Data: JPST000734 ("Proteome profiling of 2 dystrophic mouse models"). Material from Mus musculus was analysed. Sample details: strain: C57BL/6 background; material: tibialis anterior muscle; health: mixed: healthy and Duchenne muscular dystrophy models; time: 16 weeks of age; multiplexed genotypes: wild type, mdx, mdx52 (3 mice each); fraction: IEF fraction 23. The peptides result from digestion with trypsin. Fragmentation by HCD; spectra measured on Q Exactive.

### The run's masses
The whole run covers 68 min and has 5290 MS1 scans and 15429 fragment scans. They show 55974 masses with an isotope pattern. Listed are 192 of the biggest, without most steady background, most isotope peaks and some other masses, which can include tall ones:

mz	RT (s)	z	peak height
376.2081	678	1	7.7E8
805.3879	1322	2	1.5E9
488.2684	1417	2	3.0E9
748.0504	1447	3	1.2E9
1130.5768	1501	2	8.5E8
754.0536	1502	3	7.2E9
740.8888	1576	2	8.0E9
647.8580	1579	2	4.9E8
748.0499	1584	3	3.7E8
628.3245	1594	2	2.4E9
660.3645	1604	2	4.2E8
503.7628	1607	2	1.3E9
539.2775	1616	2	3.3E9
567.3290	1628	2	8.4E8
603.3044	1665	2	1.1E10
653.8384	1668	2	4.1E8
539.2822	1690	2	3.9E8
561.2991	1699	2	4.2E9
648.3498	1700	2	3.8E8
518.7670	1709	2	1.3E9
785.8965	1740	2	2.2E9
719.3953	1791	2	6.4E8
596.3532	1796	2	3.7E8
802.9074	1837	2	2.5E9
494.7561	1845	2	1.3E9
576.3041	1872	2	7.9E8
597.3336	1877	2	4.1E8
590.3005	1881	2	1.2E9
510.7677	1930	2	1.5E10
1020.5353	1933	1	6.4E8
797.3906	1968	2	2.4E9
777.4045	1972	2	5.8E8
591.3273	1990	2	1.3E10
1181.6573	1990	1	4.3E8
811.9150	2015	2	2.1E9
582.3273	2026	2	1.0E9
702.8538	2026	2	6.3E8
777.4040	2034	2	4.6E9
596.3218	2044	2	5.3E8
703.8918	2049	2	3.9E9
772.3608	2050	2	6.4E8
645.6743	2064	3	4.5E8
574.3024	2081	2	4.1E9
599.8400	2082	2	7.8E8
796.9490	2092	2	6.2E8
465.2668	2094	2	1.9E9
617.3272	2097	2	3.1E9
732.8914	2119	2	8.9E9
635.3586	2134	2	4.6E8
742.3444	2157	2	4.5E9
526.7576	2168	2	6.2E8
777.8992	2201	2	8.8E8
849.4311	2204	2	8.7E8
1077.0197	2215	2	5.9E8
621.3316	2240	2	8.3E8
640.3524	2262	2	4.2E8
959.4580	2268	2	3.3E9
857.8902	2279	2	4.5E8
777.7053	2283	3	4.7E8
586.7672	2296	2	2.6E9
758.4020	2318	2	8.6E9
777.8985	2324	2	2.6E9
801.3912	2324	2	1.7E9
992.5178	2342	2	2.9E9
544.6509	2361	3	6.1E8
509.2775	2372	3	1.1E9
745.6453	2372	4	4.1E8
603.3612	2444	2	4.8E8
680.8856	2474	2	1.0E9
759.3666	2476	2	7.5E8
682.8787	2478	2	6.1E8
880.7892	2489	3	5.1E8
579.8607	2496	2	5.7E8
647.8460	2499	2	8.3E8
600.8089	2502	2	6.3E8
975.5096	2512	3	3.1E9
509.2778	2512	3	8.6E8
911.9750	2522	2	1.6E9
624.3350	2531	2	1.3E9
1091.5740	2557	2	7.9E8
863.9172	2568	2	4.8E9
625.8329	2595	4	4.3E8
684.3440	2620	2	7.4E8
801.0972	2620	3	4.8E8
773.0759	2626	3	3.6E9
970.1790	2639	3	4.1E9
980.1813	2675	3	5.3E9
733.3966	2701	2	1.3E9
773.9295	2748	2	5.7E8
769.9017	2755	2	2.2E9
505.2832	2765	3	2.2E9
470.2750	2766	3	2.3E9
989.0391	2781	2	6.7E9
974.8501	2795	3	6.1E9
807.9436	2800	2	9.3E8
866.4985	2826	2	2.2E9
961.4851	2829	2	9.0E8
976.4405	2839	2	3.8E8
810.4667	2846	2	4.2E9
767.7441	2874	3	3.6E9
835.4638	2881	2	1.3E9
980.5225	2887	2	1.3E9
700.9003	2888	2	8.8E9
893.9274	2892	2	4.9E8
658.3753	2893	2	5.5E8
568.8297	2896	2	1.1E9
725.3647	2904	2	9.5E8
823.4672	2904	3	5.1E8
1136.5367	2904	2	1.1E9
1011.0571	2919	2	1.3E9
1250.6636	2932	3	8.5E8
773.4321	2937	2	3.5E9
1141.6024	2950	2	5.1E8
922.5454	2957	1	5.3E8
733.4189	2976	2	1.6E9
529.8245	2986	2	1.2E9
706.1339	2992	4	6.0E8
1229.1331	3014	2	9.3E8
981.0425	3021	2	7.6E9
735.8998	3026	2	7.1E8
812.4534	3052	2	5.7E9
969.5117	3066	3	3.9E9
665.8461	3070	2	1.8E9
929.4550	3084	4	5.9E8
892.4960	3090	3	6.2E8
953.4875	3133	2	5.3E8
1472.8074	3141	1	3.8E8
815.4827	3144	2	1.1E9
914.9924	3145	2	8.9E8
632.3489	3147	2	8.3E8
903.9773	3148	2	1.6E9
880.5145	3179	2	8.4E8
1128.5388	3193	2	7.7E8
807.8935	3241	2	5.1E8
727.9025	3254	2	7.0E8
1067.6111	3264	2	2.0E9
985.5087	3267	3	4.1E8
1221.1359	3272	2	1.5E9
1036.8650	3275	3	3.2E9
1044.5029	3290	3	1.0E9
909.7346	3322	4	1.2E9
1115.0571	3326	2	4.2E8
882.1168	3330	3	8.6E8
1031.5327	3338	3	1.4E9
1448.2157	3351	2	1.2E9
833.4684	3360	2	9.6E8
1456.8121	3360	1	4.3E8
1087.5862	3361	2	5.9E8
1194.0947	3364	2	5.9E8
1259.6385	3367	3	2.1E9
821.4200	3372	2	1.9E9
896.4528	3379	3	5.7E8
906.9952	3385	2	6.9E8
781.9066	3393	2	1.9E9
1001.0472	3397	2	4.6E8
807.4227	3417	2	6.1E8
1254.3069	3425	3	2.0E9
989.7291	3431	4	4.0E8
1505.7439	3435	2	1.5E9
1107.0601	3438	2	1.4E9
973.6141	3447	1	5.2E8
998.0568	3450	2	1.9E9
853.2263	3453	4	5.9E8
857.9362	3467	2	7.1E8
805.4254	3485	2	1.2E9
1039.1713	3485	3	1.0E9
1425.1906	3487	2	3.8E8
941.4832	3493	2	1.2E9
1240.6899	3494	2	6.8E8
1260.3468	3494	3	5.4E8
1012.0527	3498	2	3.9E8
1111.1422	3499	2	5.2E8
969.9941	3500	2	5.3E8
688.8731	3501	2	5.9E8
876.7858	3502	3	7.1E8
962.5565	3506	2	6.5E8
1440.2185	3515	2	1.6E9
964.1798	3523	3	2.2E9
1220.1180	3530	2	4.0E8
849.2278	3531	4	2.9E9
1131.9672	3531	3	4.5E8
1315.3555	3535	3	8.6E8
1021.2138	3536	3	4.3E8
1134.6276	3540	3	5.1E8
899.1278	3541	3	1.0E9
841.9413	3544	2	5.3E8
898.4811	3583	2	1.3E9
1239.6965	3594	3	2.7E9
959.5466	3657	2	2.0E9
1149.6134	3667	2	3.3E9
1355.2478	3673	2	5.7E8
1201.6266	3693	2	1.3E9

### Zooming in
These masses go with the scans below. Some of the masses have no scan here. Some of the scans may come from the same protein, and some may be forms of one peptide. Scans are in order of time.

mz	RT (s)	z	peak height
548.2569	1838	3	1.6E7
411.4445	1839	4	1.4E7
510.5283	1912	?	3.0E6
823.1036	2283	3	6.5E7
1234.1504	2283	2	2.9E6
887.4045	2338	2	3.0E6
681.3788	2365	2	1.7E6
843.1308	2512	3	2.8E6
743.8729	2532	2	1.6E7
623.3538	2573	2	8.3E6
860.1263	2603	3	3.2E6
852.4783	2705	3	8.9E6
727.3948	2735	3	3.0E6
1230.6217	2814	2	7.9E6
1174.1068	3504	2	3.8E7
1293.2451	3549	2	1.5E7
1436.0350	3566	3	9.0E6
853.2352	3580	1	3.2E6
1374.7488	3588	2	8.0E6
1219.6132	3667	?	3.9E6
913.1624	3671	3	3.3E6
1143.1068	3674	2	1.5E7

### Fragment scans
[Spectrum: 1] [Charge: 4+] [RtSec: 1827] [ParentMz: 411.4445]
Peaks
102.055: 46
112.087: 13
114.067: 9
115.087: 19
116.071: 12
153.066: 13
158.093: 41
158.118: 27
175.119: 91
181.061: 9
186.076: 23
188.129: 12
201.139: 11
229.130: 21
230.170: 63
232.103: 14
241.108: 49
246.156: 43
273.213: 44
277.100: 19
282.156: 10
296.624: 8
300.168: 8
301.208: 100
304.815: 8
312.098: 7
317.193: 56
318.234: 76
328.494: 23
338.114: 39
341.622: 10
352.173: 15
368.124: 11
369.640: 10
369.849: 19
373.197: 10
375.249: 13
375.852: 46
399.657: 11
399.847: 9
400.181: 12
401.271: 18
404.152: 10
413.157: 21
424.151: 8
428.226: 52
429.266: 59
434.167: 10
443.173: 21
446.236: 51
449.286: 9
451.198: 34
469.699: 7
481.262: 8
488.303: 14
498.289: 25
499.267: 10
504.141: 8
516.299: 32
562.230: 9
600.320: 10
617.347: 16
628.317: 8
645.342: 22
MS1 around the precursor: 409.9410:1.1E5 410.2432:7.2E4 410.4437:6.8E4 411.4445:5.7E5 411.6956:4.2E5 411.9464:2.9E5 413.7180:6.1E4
Possible identities:
1. (+229.16)-AQSELSGAADEAAR + a calcium ion in place of two protons (+37.947 Da) (site open) (90%)
From: ATP synthase F(1) complex subunit delta, mitochondrial (Atp5f1d, Q9D3D9)
Peak annotations: y1 (175.119); y2 (246.156); y3 (317.193); y4 (446.236); y8++ (399.657); y9++ (443.173); b1 (301.208); b2 (429.266); b3 (516.299); b4 (645.342); y1-NH3 (158.093); y2-NH3 (229.130); y3-NH3 (300.168); y4-H2O (428.226); y9-H2O++ (434.167); b3-H2O (498.289); b3-NH3 (499.267); b4-NH3 (628.317); a1 (273.213); a2 (401.271); a3 (488.303); a4 (617.347); imm(E) (102.055); imm(R-NH3) (112.087); intact tag (230.170)

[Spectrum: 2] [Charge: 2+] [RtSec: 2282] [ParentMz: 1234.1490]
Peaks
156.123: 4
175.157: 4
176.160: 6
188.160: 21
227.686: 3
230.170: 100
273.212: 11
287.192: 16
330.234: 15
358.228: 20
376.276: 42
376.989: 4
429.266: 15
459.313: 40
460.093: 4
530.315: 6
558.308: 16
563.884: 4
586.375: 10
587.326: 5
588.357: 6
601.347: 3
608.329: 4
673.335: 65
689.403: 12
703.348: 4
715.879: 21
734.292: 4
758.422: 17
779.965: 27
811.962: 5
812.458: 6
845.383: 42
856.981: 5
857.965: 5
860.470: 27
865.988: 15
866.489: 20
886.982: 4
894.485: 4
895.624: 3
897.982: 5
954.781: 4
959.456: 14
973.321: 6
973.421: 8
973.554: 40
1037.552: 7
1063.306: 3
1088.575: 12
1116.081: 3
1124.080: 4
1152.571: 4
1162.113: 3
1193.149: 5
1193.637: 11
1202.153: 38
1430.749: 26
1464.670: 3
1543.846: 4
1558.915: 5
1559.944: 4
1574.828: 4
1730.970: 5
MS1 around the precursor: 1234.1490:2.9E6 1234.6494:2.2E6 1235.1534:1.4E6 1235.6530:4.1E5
Possible identities:
1. (+229.16)-GAAEDGDK(+229.16)LDIGNTEM(+15.99)K(+229.16) (99%)
From: B-cell receptor-associated protein 31 (Bcap31, Q61335)
Peak annotations: y1 (376.276); y7 (1037.552); y8 (1152.571); y10++ (811.962); y12++ (897.982); b1 (287.192); b2 (358.228); b3 (429.266); b4 (558.308); b5 (673.335); b7 (845.383); b10 (1430.749); b10++ (715.879); b11 (1543.846); y2-CH4SO (459.313); y3-CH4SO (588.357); y4-CH4SO (689.403); y7-CH4SO (973.554); y8-CH4SO (1088.575); y10-CH4SO (1558.915); y10-CH4SO++ (779.965); y11-H2O++ (860.470); y12-CH4SO (1730.970); y12-CH4SO++ (865.988); a2 (330.234); a4 (530.315); precursor-CH4SO++ (1202.153); internal DK(+229.16)L (586.375); intact tag (230.170); y10++ iso1 (812.458); y12-CH4SO++ iso1 (866.489)

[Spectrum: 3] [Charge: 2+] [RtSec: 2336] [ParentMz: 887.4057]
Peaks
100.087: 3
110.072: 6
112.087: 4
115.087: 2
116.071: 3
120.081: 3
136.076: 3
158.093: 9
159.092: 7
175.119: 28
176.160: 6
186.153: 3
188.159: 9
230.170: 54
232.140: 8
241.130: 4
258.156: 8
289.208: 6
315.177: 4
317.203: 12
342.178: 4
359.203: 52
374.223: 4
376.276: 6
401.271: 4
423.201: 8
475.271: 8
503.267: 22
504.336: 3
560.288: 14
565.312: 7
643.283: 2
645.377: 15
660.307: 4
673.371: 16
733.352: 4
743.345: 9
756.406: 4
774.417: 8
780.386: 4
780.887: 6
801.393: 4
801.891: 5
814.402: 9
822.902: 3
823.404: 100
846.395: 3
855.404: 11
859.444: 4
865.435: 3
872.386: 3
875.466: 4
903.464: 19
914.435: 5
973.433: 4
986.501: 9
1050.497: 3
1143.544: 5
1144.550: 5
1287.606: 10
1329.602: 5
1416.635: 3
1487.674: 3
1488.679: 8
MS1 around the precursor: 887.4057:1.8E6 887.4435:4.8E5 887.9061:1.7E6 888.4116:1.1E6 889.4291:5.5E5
Possible identities:
1. (+229.16)-SGEGITEM(+15.99)WDTM(+15.99)R (99%)
From: Methylmalonic aciduria type A homolog, mitochondrial (Mmaa, Q8C7H1)
Peak annotations: y1 (175.119); y3 (423.201); b1 (317.203); b2 (374.223); b3 (503.267); b4 (560.288); b5 (673.371); b6 (774.417); b7 (903.464); b8 (1050.497); y1-NH3 (158.093); y2-CH4SO (258.156); y3-CH4SO (359.203); y5-CH4SO (660.307); b6-H2O (756.406); b8-CH4SO (986.501); b10-CH4SO (1287.606); a1 (289.208); a3 (475.271); a5 (645.377); a7 (875.466); precursor-CH4SO++ (855.404); imm(R-NH3) (112.087); imm(W) (159.092); intact tag (230.170)

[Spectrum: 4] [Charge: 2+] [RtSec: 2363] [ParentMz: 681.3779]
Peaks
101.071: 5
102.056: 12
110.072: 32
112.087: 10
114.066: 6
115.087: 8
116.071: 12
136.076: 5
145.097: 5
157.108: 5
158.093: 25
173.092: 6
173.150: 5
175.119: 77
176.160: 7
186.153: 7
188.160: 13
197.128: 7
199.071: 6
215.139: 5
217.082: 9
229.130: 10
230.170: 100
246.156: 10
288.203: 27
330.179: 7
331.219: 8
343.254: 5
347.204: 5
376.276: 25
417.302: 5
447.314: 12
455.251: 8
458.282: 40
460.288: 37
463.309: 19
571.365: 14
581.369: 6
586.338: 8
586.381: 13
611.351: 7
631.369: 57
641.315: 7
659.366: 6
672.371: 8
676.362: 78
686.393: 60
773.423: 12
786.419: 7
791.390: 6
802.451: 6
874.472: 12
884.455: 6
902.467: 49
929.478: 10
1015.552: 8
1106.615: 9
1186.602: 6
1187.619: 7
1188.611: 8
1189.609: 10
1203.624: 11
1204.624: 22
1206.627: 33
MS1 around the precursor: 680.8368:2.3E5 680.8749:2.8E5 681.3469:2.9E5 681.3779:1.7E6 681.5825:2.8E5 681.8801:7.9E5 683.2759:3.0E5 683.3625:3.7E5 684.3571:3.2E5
Possible identities:
1. (+229.16)-K(+100.02)LDSELTAR (90%)
From: Protein diaphanous homolog 1 (Diaph1, O08808)
Peak annotations: y1 (175.119); y2 (246.156); y3 (347.204); y4 (460.288); y6 (676.362); y7 (791.390); b1 (458.282); b2 (571.365); b3 (686.393); b4 (773.423); b5 (902.467); b6 (1015.552); y1-H2O (157.108); y1-NH3 (158.093); y2-NH3 (229.130); y3-NH3 (330.179); b5-H2O (884.455); a5 (874.472); precursor-H2O++ (672.371); internal TA-CO (145.097); internal TA (173.092); internal LT-H2O (197.128); internal SE-H2O (199.071); internal LT (215.139); internal SE (217.082); imm(E) (102.056); imm(R-NH3) (112.087); intact tag (230.170)

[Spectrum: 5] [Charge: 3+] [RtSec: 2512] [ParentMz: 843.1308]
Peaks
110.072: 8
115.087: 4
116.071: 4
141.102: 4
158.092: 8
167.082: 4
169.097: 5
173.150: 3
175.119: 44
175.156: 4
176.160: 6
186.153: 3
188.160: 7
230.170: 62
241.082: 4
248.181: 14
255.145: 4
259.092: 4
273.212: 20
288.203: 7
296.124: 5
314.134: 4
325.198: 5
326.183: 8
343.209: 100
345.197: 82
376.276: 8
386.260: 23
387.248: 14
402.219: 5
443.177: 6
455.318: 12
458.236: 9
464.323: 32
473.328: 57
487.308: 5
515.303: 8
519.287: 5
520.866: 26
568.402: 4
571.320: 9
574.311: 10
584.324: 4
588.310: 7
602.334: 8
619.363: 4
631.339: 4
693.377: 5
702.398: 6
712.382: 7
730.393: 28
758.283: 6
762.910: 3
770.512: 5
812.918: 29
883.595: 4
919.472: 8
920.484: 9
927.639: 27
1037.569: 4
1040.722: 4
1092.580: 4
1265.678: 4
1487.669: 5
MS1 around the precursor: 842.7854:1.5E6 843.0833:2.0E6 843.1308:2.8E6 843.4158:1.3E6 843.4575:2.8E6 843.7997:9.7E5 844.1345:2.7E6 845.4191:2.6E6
Possible identities:
1. (+229.16)-N(+0.98)GLSQPSEEEADIPK(+229.16)PK(+229.16) (99%)
From: Nucleolar RNA helicase 2 (Ddx21, Q9JIK5)
Peak annotations: y1 (376.276); y2 (473.328); y4 (927.639); y4++ (464.323); y5 (1040.722); y5++ (520.866); b1 (345.197); b2 (402.219); b3 (515.303); b4 (602.334); b5 (730.393); b12 (1487.669); y2-H2O (455.318); b4-H2O (584.324); b5-H2O (712.382); a3 (487.308); a5 (702.398); internal PSE-H2O (296.124); internal PSE (314.134); internal PSEE (443.177); internal IPK(+229.16) (568.402); intact tag (230.170)

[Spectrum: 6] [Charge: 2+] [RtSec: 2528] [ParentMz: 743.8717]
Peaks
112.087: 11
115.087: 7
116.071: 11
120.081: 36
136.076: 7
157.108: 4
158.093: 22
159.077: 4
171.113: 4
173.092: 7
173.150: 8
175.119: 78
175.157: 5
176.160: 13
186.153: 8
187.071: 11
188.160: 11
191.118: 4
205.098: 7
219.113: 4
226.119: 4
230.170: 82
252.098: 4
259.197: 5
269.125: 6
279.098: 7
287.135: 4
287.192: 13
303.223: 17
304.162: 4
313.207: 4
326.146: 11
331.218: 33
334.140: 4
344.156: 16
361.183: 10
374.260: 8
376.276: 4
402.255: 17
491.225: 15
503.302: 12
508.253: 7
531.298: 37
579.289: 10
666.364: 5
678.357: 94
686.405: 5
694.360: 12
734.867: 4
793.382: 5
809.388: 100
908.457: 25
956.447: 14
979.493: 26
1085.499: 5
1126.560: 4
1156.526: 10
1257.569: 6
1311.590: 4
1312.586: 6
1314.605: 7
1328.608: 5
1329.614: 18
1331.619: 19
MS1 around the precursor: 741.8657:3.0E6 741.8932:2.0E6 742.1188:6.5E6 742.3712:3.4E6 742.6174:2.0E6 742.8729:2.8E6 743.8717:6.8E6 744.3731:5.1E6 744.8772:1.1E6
Possible identities:
1. (+229.16)-TAEYDVAFGER (99%)
From: Collagen alpha-1(VI) chain (Col6a1, Q04857)
Peak annotations: y1 (175.119); y2 (304.162); y3 (361.183); y4 (508.253); y5 (579.289); y6 (678.357); y7 (793.382); y8 (956.447); y9 (1085.499); y10 (1156.526); b1 (331.218); b2 (402.255); b3 (531.298); b4 (694.360); b5 (809.388); b6 (908.457); b7 (979.493); b8 (1126.560); y1-H2O (157.108); y1-NH3 (158.093); y2-NH3 (287.135); y3-NH3 (344.156); y4-NH3 (491.225); a1 (303.223); a2 (374.260); a3 (503.302); a4 (666.364); precursor-H2O++ (734.867); internal GE-CO (159.077); internal VA (171.113); internal GE (187.071); internal AF-CO (191.118); internal FG (205.098); internal AF (219.113); internal YD (279.098); internal FGE (334.140); imm(R-NH3) (112.087); imm(F) (120.081); imm(Y) (136.076); intact tag (230.170)

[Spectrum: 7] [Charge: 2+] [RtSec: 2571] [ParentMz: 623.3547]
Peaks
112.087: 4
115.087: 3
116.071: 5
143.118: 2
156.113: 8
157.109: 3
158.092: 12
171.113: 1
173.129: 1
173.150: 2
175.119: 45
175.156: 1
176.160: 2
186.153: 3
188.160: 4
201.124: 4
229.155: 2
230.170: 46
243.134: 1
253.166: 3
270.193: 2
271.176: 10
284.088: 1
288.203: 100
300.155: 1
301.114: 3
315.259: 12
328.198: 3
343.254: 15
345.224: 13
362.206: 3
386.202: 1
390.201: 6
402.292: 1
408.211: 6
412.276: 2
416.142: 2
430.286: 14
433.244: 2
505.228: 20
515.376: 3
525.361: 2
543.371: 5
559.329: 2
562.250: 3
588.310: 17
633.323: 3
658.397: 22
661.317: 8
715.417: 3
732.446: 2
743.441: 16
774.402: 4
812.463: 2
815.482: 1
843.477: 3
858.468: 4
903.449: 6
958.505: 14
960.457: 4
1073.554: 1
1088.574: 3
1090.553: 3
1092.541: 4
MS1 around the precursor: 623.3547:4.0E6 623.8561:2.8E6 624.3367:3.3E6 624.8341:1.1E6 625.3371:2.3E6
Possible identities:
1. (+229.16)-ISIDGQDIR (99%)
From: Phosphatidylcholine translocator ABCB4 (Abcb4, P21440)
Peak annotations: y1 (175.119); y2 (288.203); y5 (588.310); y8 (903.449); b1 (343.254); b2 (430.286); b3 (543.371); b4 (658.397); b5 (715.417); b6 (843.477); b7 (958.505); y1-H2O (157.109); y1-NH3 (158.092); y2-H2O (270.193); y2-NH3 (271.176); y3-NH3 (386.202); b2-H2O (412.276); b3-H2O (525.361); a1 (315.259); a2 (402.292); a3 (515.376); a6 (815.482); internal SI-CO (173.129); internal SI (201.124); internal DGQ (301.114); internal DGQD (416.142); imm(R-NH3) (112.087); intact tag (230.170)

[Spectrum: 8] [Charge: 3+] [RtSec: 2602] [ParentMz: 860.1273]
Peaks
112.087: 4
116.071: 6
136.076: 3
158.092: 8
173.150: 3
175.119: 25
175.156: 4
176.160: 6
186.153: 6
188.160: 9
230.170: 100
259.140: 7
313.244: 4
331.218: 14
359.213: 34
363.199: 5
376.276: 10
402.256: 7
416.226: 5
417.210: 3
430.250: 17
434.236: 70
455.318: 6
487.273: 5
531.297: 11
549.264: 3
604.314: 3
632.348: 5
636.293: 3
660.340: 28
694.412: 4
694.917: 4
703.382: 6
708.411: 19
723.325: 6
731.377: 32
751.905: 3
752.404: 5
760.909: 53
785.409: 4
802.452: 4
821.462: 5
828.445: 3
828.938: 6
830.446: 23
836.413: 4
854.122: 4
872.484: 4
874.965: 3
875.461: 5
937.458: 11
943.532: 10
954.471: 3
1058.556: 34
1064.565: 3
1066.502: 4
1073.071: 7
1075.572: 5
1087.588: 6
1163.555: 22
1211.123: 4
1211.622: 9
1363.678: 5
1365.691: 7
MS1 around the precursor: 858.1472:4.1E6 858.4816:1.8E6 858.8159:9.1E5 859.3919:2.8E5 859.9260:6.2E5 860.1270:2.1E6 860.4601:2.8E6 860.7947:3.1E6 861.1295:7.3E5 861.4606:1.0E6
Possible identities:
1. (+229.16)-EATQ(+0.98)AVLDK(+229.16)PETLSSDASTR (99%)
From: Very long-chain specific acyl-CoA dehydrogenase, mitochondrial (Acadvl, P50544)
Peak annotations: y1 (175.119); y3 (363.199); y4 (434.236); y5 (549.264); y6 (636.293); y7 (723.325); y8 (836.413); y9 (937.458); y10 (1066.502); y11 (1163.555); y12++ (760.909); y14++ (874.965); b1 (359.213); b2 (430.250); b3 (531.297); b4 (660.340); b5 (731.377); b6 (830.446); b7 (943.532); b8 (1058.556); b9++ (708.411); b11++ (821.462); b16++ (1073.071); y1-NH3 (158.092); y2-NH3 (259.140); y4-H2O (416.226); y4-NH3 (417.210); y12-H2O++ (751.905); y12-NH3++ (752.404); b16-NH3++ (1064.565); a1 (331.218); a2 (402.256); a4 (632.348); a5 (703.382); a6 (802.452); precursor-H2O+++ (854.122); internal K(+229.16)P (455.318); imm(R-NH3) (112.087); intact tag (230.170); y14++ iso1 (875.461)

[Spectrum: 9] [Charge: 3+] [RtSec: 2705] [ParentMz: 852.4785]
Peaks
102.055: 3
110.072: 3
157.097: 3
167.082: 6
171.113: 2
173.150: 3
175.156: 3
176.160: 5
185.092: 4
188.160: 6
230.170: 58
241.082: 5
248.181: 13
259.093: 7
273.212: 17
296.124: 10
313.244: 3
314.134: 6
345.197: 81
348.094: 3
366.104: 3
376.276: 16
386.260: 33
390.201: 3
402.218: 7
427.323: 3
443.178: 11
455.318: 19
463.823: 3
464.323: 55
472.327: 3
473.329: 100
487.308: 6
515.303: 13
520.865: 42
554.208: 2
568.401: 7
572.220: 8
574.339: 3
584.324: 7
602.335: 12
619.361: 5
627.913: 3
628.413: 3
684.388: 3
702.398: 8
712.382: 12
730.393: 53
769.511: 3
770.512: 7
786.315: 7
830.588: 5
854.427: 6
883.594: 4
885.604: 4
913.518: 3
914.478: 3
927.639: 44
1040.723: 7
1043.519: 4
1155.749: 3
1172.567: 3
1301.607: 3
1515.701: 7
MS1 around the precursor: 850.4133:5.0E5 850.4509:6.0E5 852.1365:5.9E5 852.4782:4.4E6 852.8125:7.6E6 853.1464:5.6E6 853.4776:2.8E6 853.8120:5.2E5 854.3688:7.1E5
Possible identities:
1. (+229.16)-N(+0.98)GLSQPSEEEVDIPK(+229.16)PK(+229.16) (99%)
From: Nucleolar RNA helicase 2 (Ddx21, Q9JIK5)
Peak annotations: y1 (376.276); y2 (473.329); y3 (830.588); y4 (927.639); y4++ (464.323); y5 (1040.723); y5++ (520.865); y6 (1155.749); y7++ (627.913); y12++ (913.518); b1 (345.197); b2 (402.218); b3 (515.303); b4 (602.335); b5 (730.393); b7 (914.478); b8 (1043.519); b9 (1172.567); b10 (1301.607); b12 (1515.701); y2-H2O (455.318); b4-H2O (584.324); b5-H2O (712.382); a3 (487.308); a4 (574.339); a5 (702.398); internal PS-CO (157.097); internal PS-H2O (167.082); internal GL (171.113); internal PS (185.092); internal EE-H2O (241.082); internal EE (259.093); internal PSE-H2O (296.124); internal PSE (314.134); internal PSEE (443.178); internal IPK(+229.16) (568.401); internal PSEEE (572.220); imm(E) (102.055); intact tag (230.170); y7++ iso1 (628.413)

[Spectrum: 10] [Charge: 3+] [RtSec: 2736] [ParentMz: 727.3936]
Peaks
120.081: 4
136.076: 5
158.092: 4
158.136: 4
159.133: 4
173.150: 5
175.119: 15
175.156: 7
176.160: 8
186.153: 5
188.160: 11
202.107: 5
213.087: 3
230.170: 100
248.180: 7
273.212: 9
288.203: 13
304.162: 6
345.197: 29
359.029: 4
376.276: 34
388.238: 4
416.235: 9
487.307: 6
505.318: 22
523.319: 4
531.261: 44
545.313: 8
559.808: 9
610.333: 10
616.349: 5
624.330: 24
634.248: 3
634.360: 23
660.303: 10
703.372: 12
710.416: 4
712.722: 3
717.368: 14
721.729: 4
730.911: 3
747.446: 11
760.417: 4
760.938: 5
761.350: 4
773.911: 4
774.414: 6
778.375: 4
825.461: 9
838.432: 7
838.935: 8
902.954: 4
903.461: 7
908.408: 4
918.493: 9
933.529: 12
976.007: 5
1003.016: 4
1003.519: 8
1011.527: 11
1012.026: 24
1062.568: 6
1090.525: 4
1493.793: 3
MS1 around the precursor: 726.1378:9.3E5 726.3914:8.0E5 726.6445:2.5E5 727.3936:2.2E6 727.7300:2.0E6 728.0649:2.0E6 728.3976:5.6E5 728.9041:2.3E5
Possible identities:
1. (+229.16)-DADETK(+229.16)EWIEEK(+229.16) (99%)
From: Spectrin alpha chain, non-erythrocytic 1 (Sptan1, P16546)
Peak annotations: y1 (376.276); y2 (505.318); y3 (634.360); y4 (747.446); y5 (933.529); y6 (1062.568); y7++ (710.416); y8++ (760.938); y9++ (825.461); y11++ (918.493); b1 (345.197); b2 (416.235); b3 (531.261); b4 (660.303); b5 (761.350); b6++ (559.808); b7++ (624.330); b8++ (717.368); b9++ (773.911); b10++ (838.432); b11++ (902.954); y2-H2O (487.307); y3-H2O (616.349); a2 (388.238); intact tag (230.170); b9++ iso1 (774.414); b10++ iso1 (838.935); b11++ iso1 (903.461)

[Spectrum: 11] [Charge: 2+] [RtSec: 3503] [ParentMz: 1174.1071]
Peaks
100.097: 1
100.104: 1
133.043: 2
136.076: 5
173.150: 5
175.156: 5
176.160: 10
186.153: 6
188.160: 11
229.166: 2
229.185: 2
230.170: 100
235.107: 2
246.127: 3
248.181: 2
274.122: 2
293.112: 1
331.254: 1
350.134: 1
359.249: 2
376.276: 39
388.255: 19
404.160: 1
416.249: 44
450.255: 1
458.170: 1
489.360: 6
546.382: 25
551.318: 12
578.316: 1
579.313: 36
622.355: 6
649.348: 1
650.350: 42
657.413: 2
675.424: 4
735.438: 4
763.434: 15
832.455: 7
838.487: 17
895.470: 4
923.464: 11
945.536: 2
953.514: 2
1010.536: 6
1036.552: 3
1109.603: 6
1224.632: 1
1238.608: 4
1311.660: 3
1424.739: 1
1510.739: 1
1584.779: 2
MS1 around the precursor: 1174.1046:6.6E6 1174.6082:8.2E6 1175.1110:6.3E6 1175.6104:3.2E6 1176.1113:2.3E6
Possible identities:
1. (+229.16)-WYAIC(+57.02)ISDVGDYEGIK(+229.16) (99%)
From: Regulator of microtubule dynamics protein 1 (Rmdn1, Q9DCV4)
Peak annotations: y1 (376.276); y2 (489.360); y3 (546.382); y4 (675.424); y5 (838.487); y6 (953.514); y7 (1010.536); y8 (1109.603); y9 (1224.632); y10 (1311.660); y11 (1424.739); y12 (1584.779); b1 (416.249); b2 (579.313); b3 (650.350); b4 (763.434); b5 (923.464); b6 (1036.552); b8 (1238.608); y1-NH3 (359.249); y4-H2O (657.413); a1 (388.255); a2 (551.318); a3 (622.355); a4 (735.438); a5 (895.470); internal YA (235.107); internal IC(+57.02)-CO (246.127); internal IC(+57.02) (274.122); internal YE (293.112); internal YEG (350.134); imm(C(cam)) (133.043); imm(Y) (136.076); intact tag (230.170)

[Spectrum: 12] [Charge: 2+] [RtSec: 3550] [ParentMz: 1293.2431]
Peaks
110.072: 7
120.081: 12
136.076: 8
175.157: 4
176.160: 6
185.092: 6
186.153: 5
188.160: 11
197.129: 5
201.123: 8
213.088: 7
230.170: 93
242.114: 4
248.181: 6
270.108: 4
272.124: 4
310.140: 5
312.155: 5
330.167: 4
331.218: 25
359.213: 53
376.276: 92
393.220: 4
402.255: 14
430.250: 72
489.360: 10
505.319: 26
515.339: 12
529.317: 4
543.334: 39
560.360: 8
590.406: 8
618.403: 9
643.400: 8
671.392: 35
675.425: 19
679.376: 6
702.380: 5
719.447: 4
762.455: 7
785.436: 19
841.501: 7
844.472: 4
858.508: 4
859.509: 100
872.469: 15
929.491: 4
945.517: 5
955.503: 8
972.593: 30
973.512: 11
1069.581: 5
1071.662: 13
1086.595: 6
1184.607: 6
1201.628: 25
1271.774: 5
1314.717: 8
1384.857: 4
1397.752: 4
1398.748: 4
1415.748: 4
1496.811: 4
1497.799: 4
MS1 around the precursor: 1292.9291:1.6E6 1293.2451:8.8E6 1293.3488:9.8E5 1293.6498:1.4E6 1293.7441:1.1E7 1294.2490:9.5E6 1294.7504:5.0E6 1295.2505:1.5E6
Possible identities:
1. (+229.16)-EALQNSTLDITVVLPSGLEK(+229.16) (99%)
From: Protein cordon-bleu (Cobl, Q5NBX1)
Peak annotations: y1 (376.276); y2 (505.319); y3 (618.403); y4 (675.425); y5 (762.455); y6 (859.509); y7 (972.593); y8 (1071.662); y10 (1271.774); y11 (1384.857); b1 (359.213); b2 (430.250); b3 (543.334); b4 (671.392); b5 (785.436); b6 (872.469); b7 (973.512); b8 (1086.595); b9 (1201.628); b10 (1314.717); b11 (1415.748); y6-H2O (841.501); b7-H2O (955.503); b8-NH3 (1069.581); b9-NH3 (1184.607); b11-H2O (1397.752); b12-H2O (1496.811); b12-NH3 (1497.799); a1 (331.218); a2 (402.255); a3 (515.339); a4 (643.400); a6 (844.472); a7 (945.517); internal PS (185.092); internal TV (201.123); internal PSG (242.114); internal TLD-H2O (312.155); internal TLD (330.167); intact tag (230.170); b11-H2O iso1 (1398.748)

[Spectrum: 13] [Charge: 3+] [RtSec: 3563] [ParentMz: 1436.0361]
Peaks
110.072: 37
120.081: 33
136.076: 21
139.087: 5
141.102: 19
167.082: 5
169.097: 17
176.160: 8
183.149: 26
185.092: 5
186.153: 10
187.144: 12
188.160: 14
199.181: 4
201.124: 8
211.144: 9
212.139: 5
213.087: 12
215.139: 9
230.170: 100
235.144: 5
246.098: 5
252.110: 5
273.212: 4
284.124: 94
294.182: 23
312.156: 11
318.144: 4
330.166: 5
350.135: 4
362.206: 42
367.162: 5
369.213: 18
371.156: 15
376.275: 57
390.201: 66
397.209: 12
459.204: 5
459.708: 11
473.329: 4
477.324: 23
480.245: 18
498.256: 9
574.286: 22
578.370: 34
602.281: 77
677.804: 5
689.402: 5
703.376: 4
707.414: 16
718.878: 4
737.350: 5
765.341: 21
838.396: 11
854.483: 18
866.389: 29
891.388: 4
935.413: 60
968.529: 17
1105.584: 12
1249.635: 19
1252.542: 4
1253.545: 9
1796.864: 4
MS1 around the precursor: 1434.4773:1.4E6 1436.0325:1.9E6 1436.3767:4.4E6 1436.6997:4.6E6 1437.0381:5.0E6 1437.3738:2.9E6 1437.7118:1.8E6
Possible identities:
1. (+229.16)-C(+57.02)PDYTC(+57.02)P(+15.99)ITFSSPADITILLDSSASVGSHNFETTK(+229.16) (35%)
From: Collagen alpha-1(VI) chain (Col6a1, Q04857), if the peptide is right
Peak annotations: y1 (376.275); y2 (477.324); y3 (578.370); y4 (707.414); y5 (854.483); y6 (968.529); y7 (1105.584); y9 (1249.635); b1 (390.201); b3 (602.281); b4 (765.341); b5 (866.389); y4-H2O (689.402); a1 (362.206); a3 (574.286); a4 (737.350); a5 (838.396); internal PA-CO (141.102); internal SP-H2O (167.082); internal PA (169.097); internal SP (185.092); internal IT-CO (187.144); internal PD (213.087); internal IT (215.139); internal HN (252.110); internal PAD (284.124); internal DIT-H2O (312.156); internal DIT (330.166); internal SPAD (371.156); internal PADI (397.209); internal PADIT (498.256); imm(H) (110.072); imm(F) (120.081); imm(Y) (136.076); intact tag (230.170)

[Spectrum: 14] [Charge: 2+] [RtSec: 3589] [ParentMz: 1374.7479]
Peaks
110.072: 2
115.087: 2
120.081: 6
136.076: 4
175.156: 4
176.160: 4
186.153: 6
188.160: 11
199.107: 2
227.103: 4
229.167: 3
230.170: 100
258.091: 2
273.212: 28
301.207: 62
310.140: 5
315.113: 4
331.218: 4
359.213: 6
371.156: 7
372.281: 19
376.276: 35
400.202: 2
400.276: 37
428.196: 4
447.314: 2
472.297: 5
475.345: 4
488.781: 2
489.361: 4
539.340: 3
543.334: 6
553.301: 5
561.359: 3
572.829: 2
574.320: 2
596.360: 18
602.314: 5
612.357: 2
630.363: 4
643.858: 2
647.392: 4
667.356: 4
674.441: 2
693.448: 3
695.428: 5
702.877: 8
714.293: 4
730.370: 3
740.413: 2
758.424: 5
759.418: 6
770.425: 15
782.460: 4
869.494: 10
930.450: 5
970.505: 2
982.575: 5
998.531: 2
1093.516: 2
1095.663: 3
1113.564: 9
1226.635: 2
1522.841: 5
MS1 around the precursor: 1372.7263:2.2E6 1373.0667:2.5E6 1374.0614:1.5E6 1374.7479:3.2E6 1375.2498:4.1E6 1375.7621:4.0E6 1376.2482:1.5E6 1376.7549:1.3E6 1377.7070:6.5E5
Possible identities:
1. (+229.16)-AVPTGDVEDLPC(+57.02)GLLLSSVGYK(+229.16) (99%)
From: NADPH:adrenodoxin oxidoreductase, mitochondrial (Fdxr, Q61578)
Peak annotations: y1 (376.276); y2 (539.340); y3 (596.360); y4 (695.428); y5 (782.460); y7 (982.575); y8 (1095.663); y12 (1522.841); b1 (301.207); b2 (400.276); b6 (770.425); b7 (869.494); b8 (998.531); b9 (1113.564); a1 (273.212); a2 (372.281); internal PT (199.107); internal PC(+57.02) (258.091); internal PC(+57.02)G (315.113); internal PTGD (371.156); internal LPC(+57.02)G (428.196); imm(Y) (136.076); intact tag (230.170)

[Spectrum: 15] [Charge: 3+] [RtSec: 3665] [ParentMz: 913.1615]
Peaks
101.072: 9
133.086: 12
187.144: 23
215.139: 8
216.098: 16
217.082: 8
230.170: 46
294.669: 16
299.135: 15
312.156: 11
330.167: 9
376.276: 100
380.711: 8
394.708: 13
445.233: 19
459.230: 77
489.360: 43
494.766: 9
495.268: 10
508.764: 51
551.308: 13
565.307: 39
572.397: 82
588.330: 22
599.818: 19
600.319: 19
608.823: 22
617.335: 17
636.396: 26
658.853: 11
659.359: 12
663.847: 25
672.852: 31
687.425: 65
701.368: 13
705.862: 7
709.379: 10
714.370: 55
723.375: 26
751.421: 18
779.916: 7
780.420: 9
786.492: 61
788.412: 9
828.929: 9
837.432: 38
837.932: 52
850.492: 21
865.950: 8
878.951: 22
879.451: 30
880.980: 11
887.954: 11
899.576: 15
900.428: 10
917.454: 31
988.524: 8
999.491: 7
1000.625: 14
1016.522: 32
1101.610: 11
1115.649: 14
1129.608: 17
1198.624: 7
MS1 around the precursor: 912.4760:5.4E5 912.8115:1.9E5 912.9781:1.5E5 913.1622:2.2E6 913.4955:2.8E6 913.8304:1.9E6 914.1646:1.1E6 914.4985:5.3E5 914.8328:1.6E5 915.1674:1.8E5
Possible identities:
1. (+229.16)-SRDAEEVISQTIDTIVDM(+15.99)IK(+229.16) (99%)
From: Collagen alpha-1(VI) chain (Col6a1, Q04857)
Peak annotations: y1 (376.276); y2 (489.360); y3 (636.396); y4 (751.421); y5 (850.492); b3 (588.330); b3++ (294.669); b5 (788.412); b5++ (394.708); b6 (917.454); b6++ (459.230); b7 (1016.522); b7++ (508.764); b8 (1129.608); b8++ (565.307); b9++ (608.823); b10++ (672.852); b11++ (723.375); b12++ (779.916); b13++ (837.432); b14++ (887.954); y3-CH4SO (572.397); y4-CH4SO (687.425); y5-CH4SO (786.492); y6-CH4SO (899.576); y7-CH4SO (1000.625); y8-CH4SO (1115.649); b6-NH3 (900.428); b7-NH3 (999.491); b9-H2O (1198.624); b9-H2O++ (599.818); b10-H2O++ (663.847); b11-H2O++ (714.370); b14-H2O++ (878.951); a7 (988.524); a8 (1101.610); internal TI-CO (187.144); internal TI (215.139); internal SQ (216.098); internal DT (217.082); internal TID-H2O (312.156); internal TID (330.167); imm(Q) (101.072); intact tag (230.170); b9-H2O++ iso1 (600.319); b12++ iso1 (780.420); b13++ iso1 (837.932); b14-H2O++ iso1 (879.451)

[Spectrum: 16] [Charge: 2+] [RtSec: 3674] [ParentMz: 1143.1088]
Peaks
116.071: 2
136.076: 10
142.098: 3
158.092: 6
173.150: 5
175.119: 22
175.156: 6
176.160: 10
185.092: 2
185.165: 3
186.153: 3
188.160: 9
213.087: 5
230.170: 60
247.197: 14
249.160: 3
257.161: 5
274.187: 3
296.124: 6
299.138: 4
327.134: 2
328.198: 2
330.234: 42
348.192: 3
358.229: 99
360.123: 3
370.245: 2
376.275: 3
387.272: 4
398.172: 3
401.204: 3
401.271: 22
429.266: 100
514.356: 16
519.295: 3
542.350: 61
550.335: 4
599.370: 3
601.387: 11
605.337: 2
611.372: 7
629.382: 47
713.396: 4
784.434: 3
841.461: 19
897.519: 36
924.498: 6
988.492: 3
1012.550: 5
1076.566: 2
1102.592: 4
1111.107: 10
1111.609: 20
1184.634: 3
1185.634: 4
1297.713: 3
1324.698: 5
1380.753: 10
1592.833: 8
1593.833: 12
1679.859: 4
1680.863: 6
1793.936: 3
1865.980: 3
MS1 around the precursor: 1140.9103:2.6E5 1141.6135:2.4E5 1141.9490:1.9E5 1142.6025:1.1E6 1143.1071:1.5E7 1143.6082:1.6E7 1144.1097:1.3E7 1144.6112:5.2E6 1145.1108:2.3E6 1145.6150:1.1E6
Possible identities:
1. (+229.16)-QALSPDM(+15.99)LATDLAYYLVR (99%)
From: Argininosuccinate lyase (Asl, Q91YI0)
Peak annotations: y1 (175.119); y2 (274.187); y3 (387.272); y4 (550.335); y5 (713.396); y6 (784.434); y7 (897.519); y8 (1012.550); y10 (1184.634); y11 (1297.713); b1 (358.229); b2 (429.266); b3 (542.350); b4 (629.382); b6 (841.461); b7 (988.492); y1-NH3 (158.092); y2-NH3 (257.161); y3-NH3 (370.245); y12-CH4SO (1380.753); y14-CH4SO (1592.833); y15-CH4SO (1679.859); b4-H2O (611.372); b7-CH4SO (924.498); b11-CH4SO (1324.698); a1 (330.234); a2 (401.271); a3 (514.356); a4 (601.387); precursor-CH4SO++ (1111.107); internal SP (185.092); internal PD (213.087); internal YY-CO (299.138); internal YY (327.134); internal LAY (348.192); internal PDM(+15.99) (360.123); internal AYY (398.172); internal LATD (401.204); imm(Y) (136.076); intact tag (230.170); precursor-CH4SO++ iso1 (1111.609); y10 iso1 (1185.634); y14-CH4SO iso1 (1593.833); y15-CH4SO iso1 (1680.863)

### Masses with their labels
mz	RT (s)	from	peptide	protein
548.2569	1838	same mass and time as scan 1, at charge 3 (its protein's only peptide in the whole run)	(+229.16)-AQSELSGAADEAAR and a calcium ion in place of two protons (+37.947 Da), position not fixed by the fragments	Atp5f1d (rests on one peptide)
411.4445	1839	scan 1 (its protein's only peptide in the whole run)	(+229.16)-AQSELSGAADEAAR plus a calcium ion in place of two protons (+37.947 Da), site not determined	Atp5f1d (rests on one peptide)
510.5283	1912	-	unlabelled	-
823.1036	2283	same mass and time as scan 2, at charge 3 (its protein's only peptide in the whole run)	(+229.16)-GAAEDGDK(+229.16)LDIGNTEM(+15.99)K(+229.16)	Bcap31 (rests on one peptide)
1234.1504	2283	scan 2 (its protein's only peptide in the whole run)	(+229.16)-GAAEDGDK(+229.16)LDIGNTEM(+15.99)K(+229.16)	Bcap31 (rests on one peptide)
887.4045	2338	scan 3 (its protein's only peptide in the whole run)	(+229.16)-SGEGITEM(+15.99)WDTM(+15.99)R	Mmaa (rests on one peptide)
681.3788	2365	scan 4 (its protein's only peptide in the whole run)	(+229.16)-K(+100.02)LDSELTAR	Diaph1 (rests on one peptide)
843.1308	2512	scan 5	(+229.16)-N(+0.98)GLSQPSEEEADIPK(+229.16)PK(+229.16)	Ddx21
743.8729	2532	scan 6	(+229.16)-TAEYDVAFGER	Col6a1
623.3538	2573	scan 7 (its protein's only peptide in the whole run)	(+229.16)-ISIDGQDIR	Abcb4 (rests on one peptide)
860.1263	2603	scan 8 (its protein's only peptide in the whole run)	(+229.16)-EATQ(+0.98)AVLDK(+229.16)PETLSSDASTR	Acadvl (rests on one peptide)
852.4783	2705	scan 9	(+229.16)-N(+0.98)GLSQPSEEEVDIPK(+229.16)PK(+229.16)	Ddx21
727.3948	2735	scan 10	(+229.16)-DADETK(+229.16)EWIEEK(+229.16)	Sptan1
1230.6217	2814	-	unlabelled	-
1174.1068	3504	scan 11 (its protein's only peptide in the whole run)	(+229.16)-WYAIC(+57.02)ISDVGDYEGIK(+229.16)	Rmdn1 (rests on one peptide)
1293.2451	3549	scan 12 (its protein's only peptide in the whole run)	(+229.16)-EALQNSTLDITVVLPSGLEK(+229.16)	Cobl (rests on one peptide)
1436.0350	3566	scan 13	(+229.16)-C(+57.02)PDYTC(+57.02)P(+15.99)ITFSSPADITILLDSSASVGSHNFETTK(+229.16) (only a guess)	Col6a1, if the peptide is right
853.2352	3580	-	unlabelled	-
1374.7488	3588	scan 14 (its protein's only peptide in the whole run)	(+229.16)-AVPTGDVEDLPC(+57.02)GLLLSSVGYK(+229.16)	Fdxr (rests on one peptide)
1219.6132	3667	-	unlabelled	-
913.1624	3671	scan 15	(+229.16)-SRDAEEVISQTIDTIVDM(+15.99)IK(+229.16)	Col6a1
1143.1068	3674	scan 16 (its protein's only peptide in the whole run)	(+229.16)-QALSPDM(+15.99)LATDLAYYLVR	Asl (rests on one peptide)

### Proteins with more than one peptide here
- Scans 5 and 9: 2 peptides of Nucleolar RNA helicase 2 (Ddx21, Q9JIK5). These scans cover residues 149-165 and 186-202 of its 851 residues.
- Scans 6 and 15: 2 peptides of Collagen alpha-1(VI) chain (Col6a1, Q04857). These scans cover residues 220-239 and 988-998 of its 1025 residues. Scan 13 may belong here too.